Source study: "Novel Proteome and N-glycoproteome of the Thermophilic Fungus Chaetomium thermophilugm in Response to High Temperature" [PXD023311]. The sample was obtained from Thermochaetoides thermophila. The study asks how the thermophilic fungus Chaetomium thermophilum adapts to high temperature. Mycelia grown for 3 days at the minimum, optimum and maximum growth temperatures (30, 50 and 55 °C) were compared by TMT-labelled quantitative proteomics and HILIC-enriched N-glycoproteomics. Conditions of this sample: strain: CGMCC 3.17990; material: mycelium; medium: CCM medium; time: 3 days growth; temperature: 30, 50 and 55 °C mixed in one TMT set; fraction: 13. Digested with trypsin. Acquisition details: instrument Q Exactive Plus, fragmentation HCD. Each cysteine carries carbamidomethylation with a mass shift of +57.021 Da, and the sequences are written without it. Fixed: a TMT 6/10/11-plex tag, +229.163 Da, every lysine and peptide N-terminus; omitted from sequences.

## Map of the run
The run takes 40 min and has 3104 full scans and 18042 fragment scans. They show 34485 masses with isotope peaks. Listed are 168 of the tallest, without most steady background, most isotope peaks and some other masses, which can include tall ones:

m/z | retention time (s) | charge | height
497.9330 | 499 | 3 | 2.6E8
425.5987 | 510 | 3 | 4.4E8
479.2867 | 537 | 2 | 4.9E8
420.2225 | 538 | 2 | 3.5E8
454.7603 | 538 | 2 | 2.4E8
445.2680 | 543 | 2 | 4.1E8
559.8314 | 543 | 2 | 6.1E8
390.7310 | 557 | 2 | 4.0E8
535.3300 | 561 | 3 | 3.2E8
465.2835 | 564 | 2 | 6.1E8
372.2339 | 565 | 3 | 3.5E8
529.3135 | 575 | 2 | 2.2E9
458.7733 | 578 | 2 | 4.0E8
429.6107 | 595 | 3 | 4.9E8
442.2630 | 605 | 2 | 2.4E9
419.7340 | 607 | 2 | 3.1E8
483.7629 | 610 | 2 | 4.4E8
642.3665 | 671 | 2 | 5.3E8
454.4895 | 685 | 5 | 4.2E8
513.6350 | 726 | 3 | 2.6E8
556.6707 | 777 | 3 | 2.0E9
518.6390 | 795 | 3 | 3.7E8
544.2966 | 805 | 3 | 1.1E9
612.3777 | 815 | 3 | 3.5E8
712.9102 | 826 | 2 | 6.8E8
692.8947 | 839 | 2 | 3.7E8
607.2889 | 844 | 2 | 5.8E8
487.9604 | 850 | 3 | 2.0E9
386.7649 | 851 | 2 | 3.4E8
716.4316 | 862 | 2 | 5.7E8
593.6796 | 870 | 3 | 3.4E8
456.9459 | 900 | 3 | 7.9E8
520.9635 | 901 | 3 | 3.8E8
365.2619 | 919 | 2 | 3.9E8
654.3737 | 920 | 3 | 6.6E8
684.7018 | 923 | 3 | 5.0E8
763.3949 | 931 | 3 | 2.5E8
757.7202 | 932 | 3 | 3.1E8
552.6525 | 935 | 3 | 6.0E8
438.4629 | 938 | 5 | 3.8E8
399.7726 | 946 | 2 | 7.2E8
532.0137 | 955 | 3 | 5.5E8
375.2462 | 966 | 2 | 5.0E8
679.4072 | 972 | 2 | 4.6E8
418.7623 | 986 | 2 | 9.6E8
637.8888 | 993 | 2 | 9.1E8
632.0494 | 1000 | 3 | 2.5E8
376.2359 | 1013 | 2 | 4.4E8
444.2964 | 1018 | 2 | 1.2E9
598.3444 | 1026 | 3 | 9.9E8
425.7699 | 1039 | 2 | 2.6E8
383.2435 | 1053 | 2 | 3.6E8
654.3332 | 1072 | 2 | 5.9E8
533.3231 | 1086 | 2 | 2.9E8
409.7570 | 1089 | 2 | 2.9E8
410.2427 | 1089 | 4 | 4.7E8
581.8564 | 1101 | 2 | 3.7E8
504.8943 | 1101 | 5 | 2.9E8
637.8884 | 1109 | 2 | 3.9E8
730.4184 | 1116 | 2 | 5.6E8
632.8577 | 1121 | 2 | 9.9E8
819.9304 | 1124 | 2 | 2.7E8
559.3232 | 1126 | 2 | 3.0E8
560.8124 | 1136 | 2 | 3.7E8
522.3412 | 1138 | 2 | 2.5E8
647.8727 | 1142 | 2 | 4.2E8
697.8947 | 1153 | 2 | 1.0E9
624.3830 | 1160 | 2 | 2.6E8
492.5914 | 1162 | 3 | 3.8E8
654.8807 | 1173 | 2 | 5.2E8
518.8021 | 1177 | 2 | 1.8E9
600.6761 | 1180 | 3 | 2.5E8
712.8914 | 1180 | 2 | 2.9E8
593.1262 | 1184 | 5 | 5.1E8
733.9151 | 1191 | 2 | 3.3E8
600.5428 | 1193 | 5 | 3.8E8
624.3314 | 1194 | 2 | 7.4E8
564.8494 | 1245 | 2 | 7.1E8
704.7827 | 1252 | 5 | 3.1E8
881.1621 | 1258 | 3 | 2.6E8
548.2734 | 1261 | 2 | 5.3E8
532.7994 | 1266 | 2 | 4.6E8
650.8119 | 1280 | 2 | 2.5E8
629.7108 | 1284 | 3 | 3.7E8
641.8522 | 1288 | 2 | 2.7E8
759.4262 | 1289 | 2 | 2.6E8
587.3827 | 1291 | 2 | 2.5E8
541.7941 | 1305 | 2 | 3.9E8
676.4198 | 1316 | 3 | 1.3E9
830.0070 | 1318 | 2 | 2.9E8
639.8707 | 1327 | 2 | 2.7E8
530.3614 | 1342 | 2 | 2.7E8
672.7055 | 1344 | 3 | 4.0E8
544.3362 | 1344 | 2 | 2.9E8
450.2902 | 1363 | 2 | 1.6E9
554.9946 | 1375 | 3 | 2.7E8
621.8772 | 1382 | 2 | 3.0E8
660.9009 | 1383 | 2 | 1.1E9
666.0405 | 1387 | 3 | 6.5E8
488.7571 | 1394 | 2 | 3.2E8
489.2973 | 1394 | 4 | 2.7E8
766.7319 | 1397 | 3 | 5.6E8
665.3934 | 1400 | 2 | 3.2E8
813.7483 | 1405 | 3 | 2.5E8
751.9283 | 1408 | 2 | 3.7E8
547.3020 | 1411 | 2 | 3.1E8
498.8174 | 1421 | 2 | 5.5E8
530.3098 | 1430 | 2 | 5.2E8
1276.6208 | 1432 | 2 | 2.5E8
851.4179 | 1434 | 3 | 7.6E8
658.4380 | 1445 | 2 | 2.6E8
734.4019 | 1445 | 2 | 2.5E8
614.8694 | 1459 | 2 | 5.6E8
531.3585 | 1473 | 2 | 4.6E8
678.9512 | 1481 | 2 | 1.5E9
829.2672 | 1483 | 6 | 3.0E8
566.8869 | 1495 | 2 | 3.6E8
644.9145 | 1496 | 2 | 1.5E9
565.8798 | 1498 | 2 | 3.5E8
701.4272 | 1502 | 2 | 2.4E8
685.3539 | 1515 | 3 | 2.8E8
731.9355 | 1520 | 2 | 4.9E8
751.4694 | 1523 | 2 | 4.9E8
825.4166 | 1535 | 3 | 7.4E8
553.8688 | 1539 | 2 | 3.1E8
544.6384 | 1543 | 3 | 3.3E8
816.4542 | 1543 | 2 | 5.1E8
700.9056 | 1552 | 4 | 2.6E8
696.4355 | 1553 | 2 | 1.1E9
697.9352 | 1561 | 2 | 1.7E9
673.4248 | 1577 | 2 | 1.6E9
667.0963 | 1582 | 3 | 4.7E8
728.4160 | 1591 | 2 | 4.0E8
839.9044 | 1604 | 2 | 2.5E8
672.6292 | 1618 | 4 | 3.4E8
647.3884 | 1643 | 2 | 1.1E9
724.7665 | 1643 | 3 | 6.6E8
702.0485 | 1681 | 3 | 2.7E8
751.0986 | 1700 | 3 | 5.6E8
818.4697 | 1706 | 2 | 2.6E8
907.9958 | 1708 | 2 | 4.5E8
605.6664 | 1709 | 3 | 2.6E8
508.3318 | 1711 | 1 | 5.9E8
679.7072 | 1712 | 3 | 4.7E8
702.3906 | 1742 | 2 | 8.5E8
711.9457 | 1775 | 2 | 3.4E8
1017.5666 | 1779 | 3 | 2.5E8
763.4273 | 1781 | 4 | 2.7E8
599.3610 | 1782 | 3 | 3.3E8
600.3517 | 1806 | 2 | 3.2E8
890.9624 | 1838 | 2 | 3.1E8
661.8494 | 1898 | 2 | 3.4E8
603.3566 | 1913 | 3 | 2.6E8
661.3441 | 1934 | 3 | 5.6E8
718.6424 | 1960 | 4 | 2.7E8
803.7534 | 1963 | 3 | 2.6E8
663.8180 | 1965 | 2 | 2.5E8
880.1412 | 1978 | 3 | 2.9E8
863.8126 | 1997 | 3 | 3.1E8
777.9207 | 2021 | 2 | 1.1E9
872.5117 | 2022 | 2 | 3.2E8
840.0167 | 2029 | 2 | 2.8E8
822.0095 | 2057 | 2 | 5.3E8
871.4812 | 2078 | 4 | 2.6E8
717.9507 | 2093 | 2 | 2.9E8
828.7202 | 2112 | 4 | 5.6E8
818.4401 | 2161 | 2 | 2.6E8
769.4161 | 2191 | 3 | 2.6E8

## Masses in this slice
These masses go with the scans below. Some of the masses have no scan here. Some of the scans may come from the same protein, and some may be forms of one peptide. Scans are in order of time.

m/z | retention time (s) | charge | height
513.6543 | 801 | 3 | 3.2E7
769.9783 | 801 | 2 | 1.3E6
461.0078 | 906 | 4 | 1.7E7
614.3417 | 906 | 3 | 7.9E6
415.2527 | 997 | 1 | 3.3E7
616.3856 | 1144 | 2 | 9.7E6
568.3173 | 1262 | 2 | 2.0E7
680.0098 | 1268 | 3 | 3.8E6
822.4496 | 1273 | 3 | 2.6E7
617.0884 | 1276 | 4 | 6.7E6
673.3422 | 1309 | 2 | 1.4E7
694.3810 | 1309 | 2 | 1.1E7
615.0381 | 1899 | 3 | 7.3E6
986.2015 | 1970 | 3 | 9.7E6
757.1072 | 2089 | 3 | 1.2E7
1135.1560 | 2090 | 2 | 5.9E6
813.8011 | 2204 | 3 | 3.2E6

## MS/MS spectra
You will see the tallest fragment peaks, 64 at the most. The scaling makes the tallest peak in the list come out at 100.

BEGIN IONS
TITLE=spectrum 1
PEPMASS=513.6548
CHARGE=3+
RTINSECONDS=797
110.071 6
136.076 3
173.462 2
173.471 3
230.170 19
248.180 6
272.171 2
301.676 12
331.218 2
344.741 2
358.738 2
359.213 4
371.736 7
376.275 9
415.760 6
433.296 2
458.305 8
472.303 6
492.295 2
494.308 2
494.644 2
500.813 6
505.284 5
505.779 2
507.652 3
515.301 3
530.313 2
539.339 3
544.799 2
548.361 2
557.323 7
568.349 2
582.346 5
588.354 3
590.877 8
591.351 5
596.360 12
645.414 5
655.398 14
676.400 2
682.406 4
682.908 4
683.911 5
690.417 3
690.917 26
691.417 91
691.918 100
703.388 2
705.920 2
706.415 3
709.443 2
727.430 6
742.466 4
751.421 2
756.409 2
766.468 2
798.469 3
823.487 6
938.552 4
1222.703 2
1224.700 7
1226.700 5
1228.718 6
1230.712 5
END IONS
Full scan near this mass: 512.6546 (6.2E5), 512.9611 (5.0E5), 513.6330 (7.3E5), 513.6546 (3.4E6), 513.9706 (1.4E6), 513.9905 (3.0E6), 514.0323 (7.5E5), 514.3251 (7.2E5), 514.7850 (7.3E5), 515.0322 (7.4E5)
Best match: EKGGLGYK
Confidence in the match: 0.99
Not ruled out: none found
From: Serine hydroxymethyltransferase (CTHT_0047070, G0S9T2, Chaetomium thermophilum)
Ion assignments: 376.275 is y1, 539.339 is y2, 596.360 is y3, 709.443 is y4, 766.468 is y5, 823.487 is y6, 590.877 is y7 2+, 359.213 is b1, 358.738 is b2 2+, 415.760 is b4 2+, 472.303 is b5 2+, 500.813 is b6 2+, 582.346 is b7 2+, 492.295 is b6-NH3 2+, 331.218 is a1, 507.652 is p-H2O 3+, 136.076 is imm(Y), 230.170 is intact tag
Probably mixed in: GGAAAVAAPPTAK (3+, m/z 513.98): 548.361 is y3, 557.323 is b5, 645.414 is y4, 727.430 is b7, 742.466 is y5, 798.469 is b8

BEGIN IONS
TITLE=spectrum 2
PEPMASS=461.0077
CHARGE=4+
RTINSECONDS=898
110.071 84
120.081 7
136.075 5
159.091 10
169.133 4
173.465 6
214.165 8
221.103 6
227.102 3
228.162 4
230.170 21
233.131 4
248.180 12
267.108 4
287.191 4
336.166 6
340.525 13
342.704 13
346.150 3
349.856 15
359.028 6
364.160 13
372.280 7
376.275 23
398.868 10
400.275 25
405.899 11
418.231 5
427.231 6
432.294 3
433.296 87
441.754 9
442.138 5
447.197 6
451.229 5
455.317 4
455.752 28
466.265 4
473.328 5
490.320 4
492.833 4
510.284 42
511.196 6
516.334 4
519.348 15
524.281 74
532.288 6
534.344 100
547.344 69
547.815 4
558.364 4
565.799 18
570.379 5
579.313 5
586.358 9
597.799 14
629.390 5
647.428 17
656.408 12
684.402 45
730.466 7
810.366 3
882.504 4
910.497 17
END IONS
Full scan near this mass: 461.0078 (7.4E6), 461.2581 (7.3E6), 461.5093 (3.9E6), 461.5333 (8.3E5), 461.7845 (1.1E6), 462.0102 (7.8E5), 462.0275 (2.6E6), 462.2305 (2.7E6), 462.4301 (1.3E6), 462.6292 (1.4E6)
Best match: GLFHPEHM[Oxidation]ITGK
Confidence in the match: 0.99
Not ruled out: none found
From: Tubulin alpha chain (CTHT_0015250, G0S1Y1, Chaetomium thermophilum)
Ion assignments: 376.275 is y1, 433.296 is y2, 534.344 is y3, 647.428 is y4, 466.265 is y6 2+, 579.313 is y8 2+, 287.191 is b1, 400.275 is b2, 547.344 is b3, 684.402 is b4, 342.704 is b4 2+, 910.497 is b6, 455.752 is b6 2+, 524.281 is b7 2+, 349.856 is b7 3+, 597.799 is b8 2+, 398.868 is b8 3+, 516.334 is y3-H2O, 730.466 is y5-CH4SO, 372.280 is a2, 519.348 is a3, 656.408 is a4, 882.504 is a6, 227.102 is PE internal, 267.108 is EH internal, 346.150 is HPE-H2O internal, 364.160 is HPE internal, 511.196 is PEHM[Oxidation] internal, 110.071 is imm(H), 120.081 is imm(F), 230.170 is intact tag

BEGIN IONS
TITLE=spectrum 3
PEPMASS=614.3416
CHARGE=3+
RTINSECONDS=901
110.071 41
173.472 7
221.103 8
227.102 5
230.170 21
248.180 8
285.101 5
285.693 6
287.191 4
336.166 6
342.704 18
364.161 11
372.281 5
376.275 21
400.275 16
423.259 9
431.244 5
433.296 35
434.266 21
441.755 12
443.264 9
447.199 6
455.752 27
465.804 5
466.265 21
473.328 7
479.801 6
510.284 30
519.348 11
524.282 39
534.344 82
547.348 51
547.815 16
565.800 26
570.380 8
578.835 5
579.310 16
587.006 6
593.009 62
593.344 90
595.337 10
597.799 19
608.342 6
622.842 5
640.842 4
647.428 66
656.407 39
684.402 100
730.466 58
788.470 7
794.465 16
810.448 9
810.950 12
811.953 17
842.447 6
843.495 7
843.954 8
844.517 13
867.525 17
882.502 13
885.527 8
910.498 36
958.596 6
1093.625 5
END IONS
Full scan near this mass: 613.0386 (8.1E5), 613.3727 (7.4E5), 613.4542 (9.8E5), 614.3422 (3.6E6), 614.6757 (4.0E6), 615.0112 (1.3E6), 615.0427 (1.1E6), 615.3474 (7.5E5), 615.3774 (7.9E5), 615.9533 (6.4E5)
Same neutral mass as scan 2, in a different charge state and at about the same time. The peaks in common include that scan's b7 2+, b8 2+, y1, y2, y3, y4, y6 2+ and y8 2+.
Best match: GLFHPEHM[Oxidation]ITGK
Confidence in the match: 0.99
Not ruled out: none found
From: Tubulin alpha chain (CTHT_0015250, G0S1Y1, Chaetomium thermophilum)
Ion assignments: 376.275 is y1, 433.296 is y2, 534.344 is y3, 647.428 is y4, 794.465 is y5, 466.265 is y6 2+, 579.310 is y8 2+, 287.191 is b1, 400.275 is b2, 547.348 is b3, 684.402 is b4, 342.704 is b4 2+, 910.498 is b6, 455.752 is b6 2+, 524.282 is b7 2+, 597.799 is b8 2+, 730.466 is y5-CH4SO, 867.525 is y6-CH4SO, 434.266 is y6-CH4SO 2+, 1093.625 is y8-CH4SO, 372.281 is a2, 519.348 is a3, 656.407 is a4, 882.502 is a6, 593.009 is p-CH4SO 3+, 608.342 is p-H2O 3+, 227.102 is PE internal, 285.101 is HM[Oxidation] internal, 364.161 is HPE internal, 110.071 is imm(H), 230.170 is intact tag, 593.344 is p-CH4SO 3+ isotope

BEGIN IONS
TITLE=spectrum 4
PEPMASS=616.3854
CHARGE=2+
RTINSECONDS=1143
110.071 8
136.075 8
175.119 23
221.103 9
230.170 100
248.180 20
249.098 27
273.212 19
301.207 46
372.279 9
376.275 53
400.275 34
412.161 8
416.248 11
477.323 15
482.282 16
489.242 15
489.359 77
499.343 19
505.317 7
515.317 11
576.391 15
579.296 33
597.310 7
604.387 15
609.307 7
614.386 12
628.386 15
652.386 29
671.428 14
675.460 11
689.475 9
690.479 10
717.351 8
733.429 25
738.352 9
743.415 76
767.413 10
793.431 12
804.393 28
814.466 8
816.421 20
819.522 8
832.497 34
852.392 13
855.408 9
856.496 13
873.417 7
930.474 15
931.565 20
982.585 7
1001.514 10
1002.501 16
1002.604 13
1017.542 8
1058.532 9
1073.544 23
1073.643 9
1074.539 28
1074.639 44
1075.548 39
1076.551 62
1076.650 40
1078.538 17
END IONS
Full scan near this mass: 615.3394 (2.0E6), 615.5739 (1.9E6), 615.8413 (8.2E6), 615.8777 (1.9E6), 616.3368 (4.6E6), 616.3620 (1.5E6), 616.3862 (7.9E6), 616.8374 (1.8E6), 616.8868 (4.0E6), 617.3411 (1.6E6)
Best match: AVVEDLK
Confidence in the match: 0.99
Not ruled out: none found
From: Ribosomal protein L19 (CTHT_0047080, G0S9T3, Chaetomium thermophilum)
Ion assignments: 376.275 is y1, 489.359 is y2, 604.387 is y3, 733.429 is y4, 832.497 is y5, 931.565 is y6, 301.207 is b1, 400.275 is b2, 499.343 is b3, 628.386 is b4, 743.415 is b5, 856.496 is b6, 273.212 is a1, 372.279 is a2, 230.170 is intact tag
Probably mixed in: WVVEANER (2+, m/z 616.34): 175.119 is y1, 489.242 is y4, 515.317 is b2, 614.386 is b3, 717.351 is y6, 814.466 is b5, 816.421 is y7

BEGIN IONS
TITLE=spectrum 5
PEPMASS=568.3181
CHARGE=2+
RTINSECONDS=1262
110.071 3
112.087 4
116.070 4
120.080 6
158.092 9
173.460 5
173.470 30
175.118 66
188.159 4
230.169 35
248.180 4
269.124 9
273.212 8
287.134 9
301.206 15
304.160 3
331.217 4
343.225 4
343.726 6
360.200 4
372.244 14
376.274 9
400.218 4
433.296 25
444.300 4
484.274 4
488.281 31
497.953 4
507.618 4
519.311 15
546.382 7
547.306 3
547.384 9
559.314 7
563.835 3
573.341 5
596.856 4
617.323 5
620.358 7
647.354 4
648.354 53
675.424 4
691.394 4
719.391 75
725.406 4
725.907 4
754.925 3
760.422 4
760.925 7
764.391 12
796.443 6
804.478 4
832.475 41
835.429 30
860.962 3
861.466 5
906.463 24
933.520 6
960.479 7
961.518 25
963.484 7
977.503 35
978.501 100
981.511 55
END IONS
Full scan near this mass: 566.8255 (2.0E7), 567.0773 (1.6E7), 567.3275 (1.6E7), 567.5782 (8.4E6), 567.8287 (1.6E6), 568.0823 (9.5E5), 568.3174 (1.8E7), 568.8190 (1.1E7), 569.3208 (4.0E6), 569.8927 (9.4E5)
Best match: AAFEALER
Confidence in the match: 0.99
Not ruled out: none found
From: COP9 signalosome complex subunit 3 N-terminal helical repeats domain-containing protein (CTHT_0051750, G0SDH0, Chaetomium thermophilum)
Ion assignments: 175.118 is y1, 304.160 is y2, 488.281 is y4, 617.323 is y5, 764.391 is y6, 835.429 is y7, 301.206 is b1, 372.244 is b2, 519.311 is b3, 648.354 is b4, 719.391 is b5, 832.475 is b6, 961.518 is b7, 158.092 is y1-NH3, 287.134 is y2-NH3, 400.218 is y3-NH3, 273.212 is a1, 620.358 is a4, 691.394 is a5, 804.478 is a6, 933.520 is a7, 559.314 is p-H2O 2+, 112.087 is imm(R-NH3), 120.080 is imm(F), 230.169 is intact tag

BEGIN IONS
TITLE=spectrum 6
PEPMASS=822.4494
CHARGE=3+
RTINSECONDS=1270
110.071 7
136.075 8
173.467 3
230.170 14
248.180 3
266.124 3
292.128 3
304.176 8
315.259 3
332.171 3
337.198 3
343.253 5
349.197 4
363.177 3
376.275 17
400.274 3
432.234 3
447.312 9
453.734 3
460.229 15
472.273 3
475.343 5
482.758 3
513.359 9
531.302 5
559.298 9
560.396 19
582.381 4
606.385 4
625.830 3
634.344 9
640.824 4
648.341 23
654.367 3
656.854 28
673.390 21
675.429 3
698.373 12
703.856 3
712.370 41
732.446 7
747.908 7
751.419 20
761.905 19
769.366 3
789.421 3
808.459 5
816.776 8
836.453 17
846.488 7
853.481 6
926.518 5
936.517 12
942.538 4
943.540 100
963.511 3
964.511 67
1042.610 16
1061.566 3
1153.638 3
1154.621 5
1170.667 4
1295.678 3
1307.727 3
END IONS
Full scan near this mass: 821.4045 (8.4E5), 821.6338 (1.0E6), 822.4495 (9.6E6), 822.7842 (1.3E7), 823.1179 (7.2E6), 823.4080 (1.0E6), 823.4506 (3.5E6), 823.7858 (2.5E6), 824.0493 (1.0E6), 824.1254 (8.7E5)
Best match: LGICYQPPHQVPNGDLAK
Confidence in the match: 0.99
Not ruled out: none found
From: Tubulin alpha chain (CTHT_0015250, G0S1Y1, Chaetomium thermophilum)
Ion assignments: 376.275 is y1, 447.312 is y2, 560.396 is y3, 675.429 is y4, 732.446 is y5, 846.488 is y6, 943.540 is y7, 472.273 is y7 2+, 1042.610 is y8, 1170.667 is y9, 1307.727 is y10, 654.367 is y10 2+, 751.419 is y12 2+, 343.253 is b1, 400.274 is b2, 513.359 is b3, 673.390 is b4, 836.453 is b5, 964.511 is b6, 1061.566 is b7, 1295.678 is b9, 648.341 is b9 2+, 712.370 is b10 2+, 761.905 is b11 2+, 926.518 is y7-NH3, 1153.638 is y9-NH3, 703.856 is b10-NH3 2+, 315.259 is a1, 808.459 is a5, 936.517 is a6, 816.776 is p-NH3 3+, 266.124 is HQ internal, 292.128 is YQ internal, 332.171 is PPH internal, 363.177 is PHQ internal, 460.229 is QPPH internal, 559.298 is PPHQV internal, 110.071 is imm(H), 136.075 is imm(Y), 230.170 is intact tag

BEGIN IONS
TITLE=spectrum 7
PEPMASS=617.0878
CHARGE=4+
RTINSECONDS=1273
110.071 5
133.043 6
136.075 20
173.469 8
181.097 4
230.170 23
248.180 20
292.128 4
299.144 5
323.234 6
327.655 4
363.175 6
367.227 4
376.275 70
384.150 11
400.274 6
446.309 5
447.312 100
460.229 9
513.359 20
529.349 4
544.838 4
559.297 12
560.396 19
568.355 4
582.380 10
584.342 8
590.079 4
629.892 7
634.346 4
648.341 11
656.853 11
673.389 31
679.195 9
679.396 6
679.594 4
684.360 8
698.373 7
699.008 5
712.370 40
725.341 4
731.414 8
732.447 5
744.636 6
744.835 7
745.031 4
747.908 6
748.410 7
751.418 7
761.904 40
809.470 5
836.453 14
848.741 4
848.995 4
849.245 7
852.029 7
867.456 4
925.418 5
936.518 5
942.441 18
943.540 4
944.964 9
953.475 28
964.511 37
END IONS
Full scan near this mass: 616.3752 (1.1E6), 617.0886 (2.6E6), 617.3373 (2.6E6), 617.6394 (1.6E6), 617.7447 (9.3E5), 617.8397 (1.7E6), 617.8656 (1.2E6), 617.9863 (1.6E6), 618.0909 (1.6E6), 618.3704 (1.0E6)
The same neutral mass as scan 6, at another charge and at about the same time. Recurring here: that scan's b10 2+, b11 2+, y1, y2, y3, y5, y7 and y12 2+.
Best match: LGICYQPPHQVPNGDLAK
Confidence in the match: 0.99
Not ruled out: none found
From: Tubulin alpha chain (CTHT_0015250, G0S1Y1, Chaetomium thermophilum)
Ion assignments: 376.275 is y1, 447.312 is y2, 560.396 is y3, 732.447 is y5, 943.540 is y7, 751.418 is y12 2+, 400.274 is b2, 513.359 is b3, 673.389 is b4, 836.453 is b5, 964.511 is b6, 648.341 is b9 2+, 712.370 is b10 2+, 761.904 is b11 2+, 867.456 is b13 2+, 953.475 is b15 2+, 944.964 is b15-NH3 2+, 936.518 is a6, 292.128 is YQ internal, 363.175 is PHQ internal, 384.150 is PNGD internal, 460.229 is QPPH internal, 559.297 is PPHQV internal, 110.071 is imm(H), 133.043 is imm(C(cam)), 136.075 is imm(Y), 230.170 is intact tag

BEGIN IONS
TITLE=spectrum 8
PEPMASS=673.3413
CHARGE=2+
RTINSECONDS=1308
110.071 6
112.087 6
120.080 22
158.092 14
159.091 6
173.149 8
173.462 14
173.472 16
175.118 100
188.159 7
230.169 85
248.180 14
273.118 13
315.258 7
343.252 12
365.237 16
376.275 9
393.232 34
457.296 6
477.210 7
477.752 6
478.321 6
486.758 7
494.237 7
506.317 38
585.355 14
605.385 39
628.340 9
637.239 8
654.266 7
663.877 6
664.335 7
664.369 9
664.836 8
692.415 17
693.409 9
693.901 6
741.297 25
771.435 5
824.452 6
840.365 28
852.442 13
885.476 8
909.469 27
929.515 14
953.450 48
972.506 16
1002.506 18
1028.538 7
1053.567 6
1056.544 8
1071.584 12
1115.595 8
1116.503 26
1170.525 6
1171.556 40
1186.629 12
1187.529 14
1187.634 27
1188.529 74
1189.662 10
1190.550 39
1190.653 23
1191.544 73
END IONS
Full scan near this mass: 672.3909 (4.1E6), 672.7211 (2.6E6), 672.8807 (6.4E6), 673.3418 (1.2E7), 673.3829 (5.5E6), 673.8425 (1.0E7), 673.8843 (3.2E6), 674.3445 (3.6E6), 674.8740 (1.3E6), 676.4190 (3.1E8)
Best match: YLVSCGFDR
Confidence in the match: 0.99
Not ruled out: none found
From: CTLH domain-containing protein (CTHT_0061820, G0SFF1, Chaetomium thermophilum)
Ion assignments: 175.118 is y1, 494.237 is y4, 654.266 is y5, 741.297 is y6, 840.365 is y7, 953.450 is y8, 393.232 is b1, 506.317 is b2, 605.385 is b3, 692.415 is b4, 852.442 is b5, 909.469 is b6, 1056.544 is b7, 1171.556 is b8, 158.092 is y1-NH3, 273.118 is y2-NH3, 477.210 is y4-NH3, 637.239 is y5-NH3, 365.237 is a1, 478.321 is a2, 824.452 is a5, 1028.538 is a7, 664.335 is p-H2O 2+, 112.087 is imm(R-NH3), 120.080 is imm(F), 230.169 is intact tag, 664.836 is p-H2O 2+ isotope

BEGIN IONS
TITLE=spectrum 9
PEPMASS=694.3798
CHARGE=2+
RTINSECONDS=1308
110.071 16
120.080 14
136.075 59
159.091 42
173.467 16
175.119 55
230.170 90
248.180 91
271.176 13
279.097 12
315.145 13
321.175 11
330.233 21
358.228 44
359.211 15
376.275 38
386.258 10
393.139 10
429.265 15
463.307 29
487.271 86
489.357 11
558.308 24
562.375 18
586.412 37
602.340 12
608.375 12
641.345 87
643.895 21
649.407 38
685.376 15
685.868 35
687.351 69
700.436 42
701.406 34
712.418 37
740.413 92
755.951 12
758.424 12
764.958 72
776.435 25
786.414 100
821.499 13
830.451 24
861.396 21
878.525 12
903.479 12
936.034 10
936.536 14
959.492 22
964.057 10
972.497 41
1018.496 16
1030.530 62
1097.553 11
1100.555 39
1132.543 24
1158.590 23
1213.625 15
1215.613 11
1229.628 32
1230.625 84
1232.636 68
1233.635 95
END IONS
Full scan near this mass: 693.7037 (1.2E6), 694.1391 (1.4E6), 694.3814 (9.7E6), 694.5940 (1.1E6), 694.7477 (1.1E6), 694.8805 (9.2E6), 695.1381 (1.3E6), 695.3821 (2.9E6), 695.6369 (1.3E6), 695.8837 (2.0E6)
Best match: QAEEVWQIR
Confidence in the match: 0.99
Not ruled out: none found
From: CTLH domain-containing protein (CTHT_0061820, G0SFF1, Chaetomium thermophilum)
Ion assignments: 175.119 is y1, 602.340 is y4, 701.406 is y5, 830.451 is y6, 959.492 is y7, 1030.530 is y8, 358.228 is b1, 429.265 is b2, 558.308 is b3, 687.351 is b4, 786.414 is b5, 972.497 is b6, 1100.555 is b7, 271.176 is y2-NH3, 330.233 is a1, 758.424 is a5, 685.376 is p-H2O 2+, 685.868 is p-NH3 2+, 159.091 is imm(W), 230.170 is intact tag

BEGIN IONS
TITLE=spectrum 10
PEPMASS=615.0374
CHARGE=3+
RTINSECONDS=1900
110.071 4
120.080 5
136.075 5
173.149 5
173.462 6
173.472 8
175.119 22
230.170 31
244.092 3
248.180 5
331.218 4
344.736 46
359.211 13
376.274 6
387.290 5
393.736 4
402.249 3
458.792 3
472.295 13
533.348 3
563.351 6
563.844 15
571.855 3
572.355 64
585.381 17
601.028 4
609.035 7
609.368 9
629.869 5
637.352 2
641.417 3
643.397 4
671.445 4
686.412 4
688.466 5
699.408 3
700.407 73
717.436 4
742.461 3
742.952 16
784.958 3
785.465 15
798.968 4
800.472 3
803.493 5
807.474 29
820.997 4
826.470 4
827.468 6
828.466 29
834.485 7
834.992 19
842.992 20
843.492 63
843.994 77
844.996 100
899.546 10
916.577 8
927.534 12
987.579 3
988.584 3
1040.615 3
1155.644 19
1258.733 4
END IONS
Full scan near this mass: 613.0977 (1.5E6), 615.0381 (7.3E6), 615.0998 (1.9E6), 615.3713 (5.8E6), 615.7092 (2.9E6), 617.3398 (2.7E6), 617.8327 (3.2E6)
Best match: no reliable match

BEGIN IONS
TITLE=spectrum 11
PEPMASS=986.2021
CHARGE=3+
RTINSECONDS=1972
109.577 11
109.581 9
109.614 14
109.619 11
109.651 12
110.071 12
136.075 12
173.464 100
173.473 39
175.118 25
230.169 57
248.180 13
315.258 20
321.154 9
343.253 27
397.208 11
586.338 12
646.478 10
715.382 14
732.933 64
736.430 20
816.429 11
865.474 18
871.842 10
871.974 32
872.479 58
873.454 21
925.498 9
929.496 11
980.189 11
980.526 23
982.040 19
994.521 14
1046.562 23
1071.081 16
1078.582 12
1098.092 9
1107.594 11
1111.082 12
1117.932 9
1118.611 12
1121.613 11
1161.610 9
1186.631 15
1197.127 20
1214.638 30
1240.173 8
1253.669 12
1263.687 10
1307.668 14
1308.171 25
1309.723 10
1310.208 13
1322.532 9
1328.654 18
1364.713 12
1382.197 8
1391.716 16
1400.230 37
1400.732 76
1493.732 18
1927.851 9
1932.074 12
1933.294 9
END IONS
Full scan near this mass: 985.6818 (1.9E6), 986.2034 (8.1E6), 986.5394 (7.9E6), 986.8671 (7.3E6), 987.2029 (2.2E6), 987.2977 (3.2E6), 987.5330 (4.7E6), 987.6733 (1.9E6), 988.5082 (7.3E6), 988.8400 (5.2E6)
Best match: LNEETGLIDYDKLEETALLYR
Confidence in the match: 0.99
Not ruled out: none found
From: Serine hydroxymethyltransferase (CTHT_0047070, G0S9T2, Chaetomium thermophilum)
Ion assignments: 175.118 is y1, 736.430 is y6, 865.474 is y7, 994.521 is y8, 1107.594 is y9, 732.933 is y10 2+, 871.974 is y12 2+, 929.496 is y13 2+, 1071.081 is y16 2+, 1121.613 is y17 2+, 1307.668 is y20 2+, 343.253 is b1, 586.338 is b3, 715.382 is b4, 816.429 is b5, 873.454 is b6, 1214.638 is b9, 925.498 is b12 2+, 982.040 is b13 2+, 1046.562 is b14 2+, 1111.082 is b15 2+, 1161.610 is b16 2+, 1197.127 is b17 2+, 1253.669 is b18 2+, 1310.208 is b19 2+, 321.154 is y2-NH3, 315.258 is a1, 980.189 is p-H2O 3+, 980.526 is p-NH3 3+, 136.075 is imm(Y), 230.169 is intact tag, 872.479 is y12 2+ isotope, 1308.171 is y20 2+ isotope

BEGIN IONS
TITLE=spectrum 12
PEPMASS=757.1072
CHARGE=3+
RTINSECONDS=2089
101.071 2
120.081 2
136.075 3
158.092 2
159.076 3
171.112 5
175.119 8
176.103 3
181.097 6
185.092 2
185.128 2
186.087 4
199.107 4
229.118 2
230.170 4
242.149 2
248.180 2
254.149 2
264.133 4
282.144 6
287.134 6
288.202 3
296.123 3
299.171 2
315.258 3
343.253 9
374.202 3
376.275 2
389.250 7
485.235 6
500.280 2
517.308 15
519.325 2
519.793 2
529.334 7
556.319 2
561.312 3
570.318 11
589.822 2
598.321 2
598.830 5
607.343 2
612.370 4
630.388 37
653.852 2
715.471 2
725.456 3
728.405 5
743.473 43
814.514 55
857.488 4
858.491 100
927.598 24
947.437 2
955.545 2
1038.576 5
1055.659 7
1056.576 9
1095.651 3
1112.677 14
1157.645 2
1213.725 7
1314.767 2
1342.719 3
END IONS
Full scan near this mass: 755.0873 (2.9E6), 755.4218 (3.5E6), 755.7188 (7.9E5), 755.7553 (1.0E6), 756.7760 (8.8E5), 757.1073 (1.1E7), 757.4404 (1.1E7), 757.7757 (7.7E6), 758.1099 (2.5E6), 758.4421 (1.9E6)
Best match: IWTLDPTTGQLALLQTIR
Confidence in the match: 0.99
Not ruled out: none found
From: Elongator complex protein 2 (CTHT_0062040, G0SE12, Chaetomium thermophilum)
Ion assignments: 175.119 is y1, 288.202 is y2, 389.250 is y3, 517.308 is y4, 814.514 is y7, 927.598 is y8, 1055.659 is y9, 1112.677 is y10, 1213.725 is y11, 1314.767 is y12, 343.253 is b1, 529.334 is b2, 858.491 is b5, 955.545 is b6, 1157.645 is b8, 1342.719 is b10, 158.092 is y1-NH3, 500.280 is y4-NH3, 519.325 is y9-H2O 2+, 1095.651 is y10-NH3, 612.370 is b3-H2O, 725.456 is b4-H2O, 1038.576 is b7-H2O, 315.258 is a1, 159.076 is TG internal, 171.112 is PT-CO internal, 181.097 is PT-H2O internal, 185.128 is LA internal, 186.087 is GQ internal, 199.107 is PT internal, 229.118 is LD internal, 242.149 is QL internal, 287.134 is TGQ internal, 299.171 is GQL internal, 485.235 is PTTGQ internal, 598.321 is PTTGQL internal, 101.071 is imm(Q), 230.170 is intact tag

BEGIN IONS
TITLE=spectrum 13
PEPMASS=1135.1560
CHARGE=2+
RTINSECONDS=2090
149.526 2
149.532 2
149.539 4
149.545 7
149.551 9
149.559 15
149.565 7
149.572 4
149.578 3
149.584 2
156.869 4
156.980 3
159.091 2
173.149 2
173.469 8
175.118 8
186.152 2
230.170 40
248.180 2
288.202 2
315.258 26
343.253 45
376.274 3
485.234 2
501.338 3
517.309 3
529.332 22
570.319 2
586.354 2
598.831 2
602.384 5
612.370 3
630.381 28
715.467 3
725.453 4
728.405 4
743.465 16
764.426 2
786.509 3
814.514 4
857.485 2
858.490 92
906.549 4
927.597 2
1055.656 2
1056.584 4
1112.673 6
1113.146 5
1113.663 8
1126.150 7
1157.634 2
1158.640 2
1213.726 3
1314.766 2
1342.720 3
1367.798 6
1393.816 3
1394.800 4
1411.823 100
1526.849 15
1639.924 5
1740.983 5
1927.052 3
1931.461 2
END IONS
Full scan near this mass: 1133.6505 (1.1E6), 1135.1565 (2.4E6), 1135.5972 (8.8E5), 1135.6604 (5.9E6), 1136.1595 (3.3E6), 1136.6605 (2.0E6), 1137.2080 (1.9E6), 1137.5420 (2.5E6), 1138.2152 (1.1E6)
Same neutral mass as scan 12, at another charge and at about the same time. Shared peaks include that scan's y2, y4, y7, y8, y9, y10, y11 and y12.
Best match: IWTLDPTTGQLALLQTIR
Confidence in the match: 0.99
Not ruled out: none found
From: Elongator complex protein 2 (CTHT_0062040, G0SE12, Chaetomium thermophilum)
Ion assignments: 175.118 is y1, 288.202 is y2, 517.309 is y4, 814.514 is y7, 927.597 is y8, 1055.656 is y9, 1112.673 is y10, 1213.726 is y11, 1314.766 is y12, 1411.823 is y13, 1740.983 is y16, 1927.052 is y17, 343.253 is b1, 529.332 is b2, 630.381 is b3, 743.465 is b4, 858.490 is b5, 1056.584 is b7, 1157.634 is b8, 1342.720 is b10, 1526.849 is b12, 1639.924 is b13, 1393.816 is y13-H2O, 1394.800 is y13-NH3, 612.370 is b3-H2O, 725.453 is b4-H2O, 315.258 is a1, 501.338 is a2, 602.384 is a3, 715.467 is a4, 1126.150 is p-H2O 2+, 485.234 is PTTGQ internal, 159.091 is imm(W), 230.170 is intact tag, 1158.640 is b8 isotope

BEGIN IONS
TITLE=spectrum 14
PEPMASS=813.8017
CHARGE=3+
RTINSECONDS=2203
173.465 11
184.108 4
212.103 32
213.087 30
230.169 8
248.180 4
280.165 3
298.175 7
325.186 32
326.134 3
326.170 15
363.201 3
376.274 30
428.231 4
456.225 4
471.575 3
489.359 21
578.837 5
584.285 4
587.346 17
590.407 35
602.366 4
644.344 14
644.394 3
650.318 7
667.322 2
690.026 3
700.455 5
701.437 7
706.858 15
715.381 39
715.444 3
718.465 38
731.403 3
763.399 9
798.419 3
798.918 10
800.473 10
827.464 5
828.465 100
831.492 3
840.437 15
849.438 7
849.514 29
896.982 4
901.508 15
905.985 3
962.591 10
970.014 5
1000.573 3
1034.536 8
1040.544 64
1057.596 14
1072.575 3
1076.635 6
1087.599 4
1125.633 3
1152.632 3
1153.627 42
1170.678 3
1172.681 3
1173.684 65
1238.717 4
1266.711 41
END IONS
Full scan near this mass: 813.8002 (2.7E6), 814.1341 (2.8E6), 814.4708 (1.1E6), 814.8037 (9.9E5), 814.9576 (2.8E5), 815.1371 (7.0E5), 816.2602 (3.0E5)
Best match: LGEDALPDLIPNLMQTLK
Confidence in the match: 0.99
Not ruled out: none found
From: Ribosomal protein L19 (CTHT_0047080, G0S9T3, Chaetomium thermophilum)
Ion assignments: 376.274 is y1, 489.359 is y2, 590.407 is y3, 718.465 is y4, 962.591 is y6, 1076.635 is y7, 1173.684 is y8, 587.346 is y8 2+, 644.344 is b4, 715.381 is b5, 828.465 is b6, 1040.544 is b8, 1153.627 is b9, 1266.711 is b10, 700.455 is y4-H2O, 701.437 is y4-NH3, 831.492 is y5-H2O, 578.837 is y8-NH3 2+, 800.473 is a6, 1125.633 is a9, 1238.717 is a10, 184.108 is PN-CO internal, 212.103 is PN internal, 213.087 is PD internal, 325.186 is IPN internal, 326.170 is LPD internal, 456.225 is PNLM internal, 584.285 is PNLMQ internal, 230.169 is intact tag

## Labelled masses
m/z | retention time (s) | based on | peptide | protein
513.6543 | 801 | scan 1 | EKGGLGYK | Serine hydroxymethyltransferase (G0S9T2)
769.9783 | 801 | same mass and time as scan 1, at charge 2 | EKGGLGYK | Serine hydroxymethyltransferase (G0S9T2)
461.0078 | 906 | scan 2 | GLFHPEHM[Oxidation]ITGK | Tubulin alpha chain (G0S1Y1)
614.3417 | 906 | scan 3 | GLFHPEHM[Oxidation]ITGK | Tubulin alpha chain (G0S1Y1)
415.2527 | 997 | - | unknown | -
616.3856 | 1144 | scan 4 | AVVEDLK | Ribosomal protein L19 (G0S9T3)
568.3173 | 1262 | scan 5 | AAFEALER | COP9 signalosome complex subunit 3 N-terminal helical repeats domain-containing protein (G0SDH0)
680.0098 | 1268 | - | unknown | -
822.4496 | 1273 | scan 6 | LGICYQPPHQVPNGDLAK | Tubulin alpha chain (G0S1Y1)
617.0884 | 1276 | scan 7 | LGICYQPPHQVPNGDLAK | Tubulin alpha chain (G0S1Y1)
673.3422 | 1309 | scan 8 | YLVSCGFDR | CTLH domain-containing protein (G0SFF1)
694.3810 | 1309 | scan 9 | QAEEVWQIR | CTLH domain-containing protein (G0SFF1)
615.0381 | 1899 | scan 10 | unknown | -
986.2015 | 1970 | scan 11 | LNEETGLIDYDKLEETALLYR | Serine hydroxymethyltransferase (G0S9T2)
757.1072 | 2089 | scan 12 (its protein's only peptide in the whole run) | IWTLDPTTGQLALLQTIR | Elongator complex protein 2 (G0SE12) (rests on one peptide)
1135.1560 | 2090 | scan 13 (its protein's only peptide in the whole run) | IWTLDPTTGQLALLQTIR | Elongator complex protein 2 (G0SE12) (rests on one peptide)
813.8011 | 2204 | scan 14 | LGEDALPDLIPNLMQTLK | Ribosomal protein L19 (G0S9T3)

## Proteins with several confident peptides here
- Scans 1 and 11: 2 peptides of Serine hydroxymethyltransferase (CTHT_0047070, G0S9T2, Chaetomium thermophilum). These scans cover residues 206-226 and 379-386 of its 532 residues.
- Scans 2, 3, 6 and 7: 2 peptides of Tubulin alpha chain (CTHT_0015250, G0S1Y1, Chaetomium thermophilum). These scans cover residues 85-96 and 353-370 of its 449 residues.
- Scans 4 and 14: 2 peptides of Ribosomal protein L19 (CTHT_0047080, G0S9T3, Chaetomium thermophilum). These scans cover residues 220-226 and 1669-1686 of its 2898 residues.
- Scans 8 and 9: 2 peptides of CTLH domain-containing protein (CTHT_0061820, G0SFF1, Chaetomium thermophilum). These scans cover residues 481-489 and 539-547 of its 797 residues.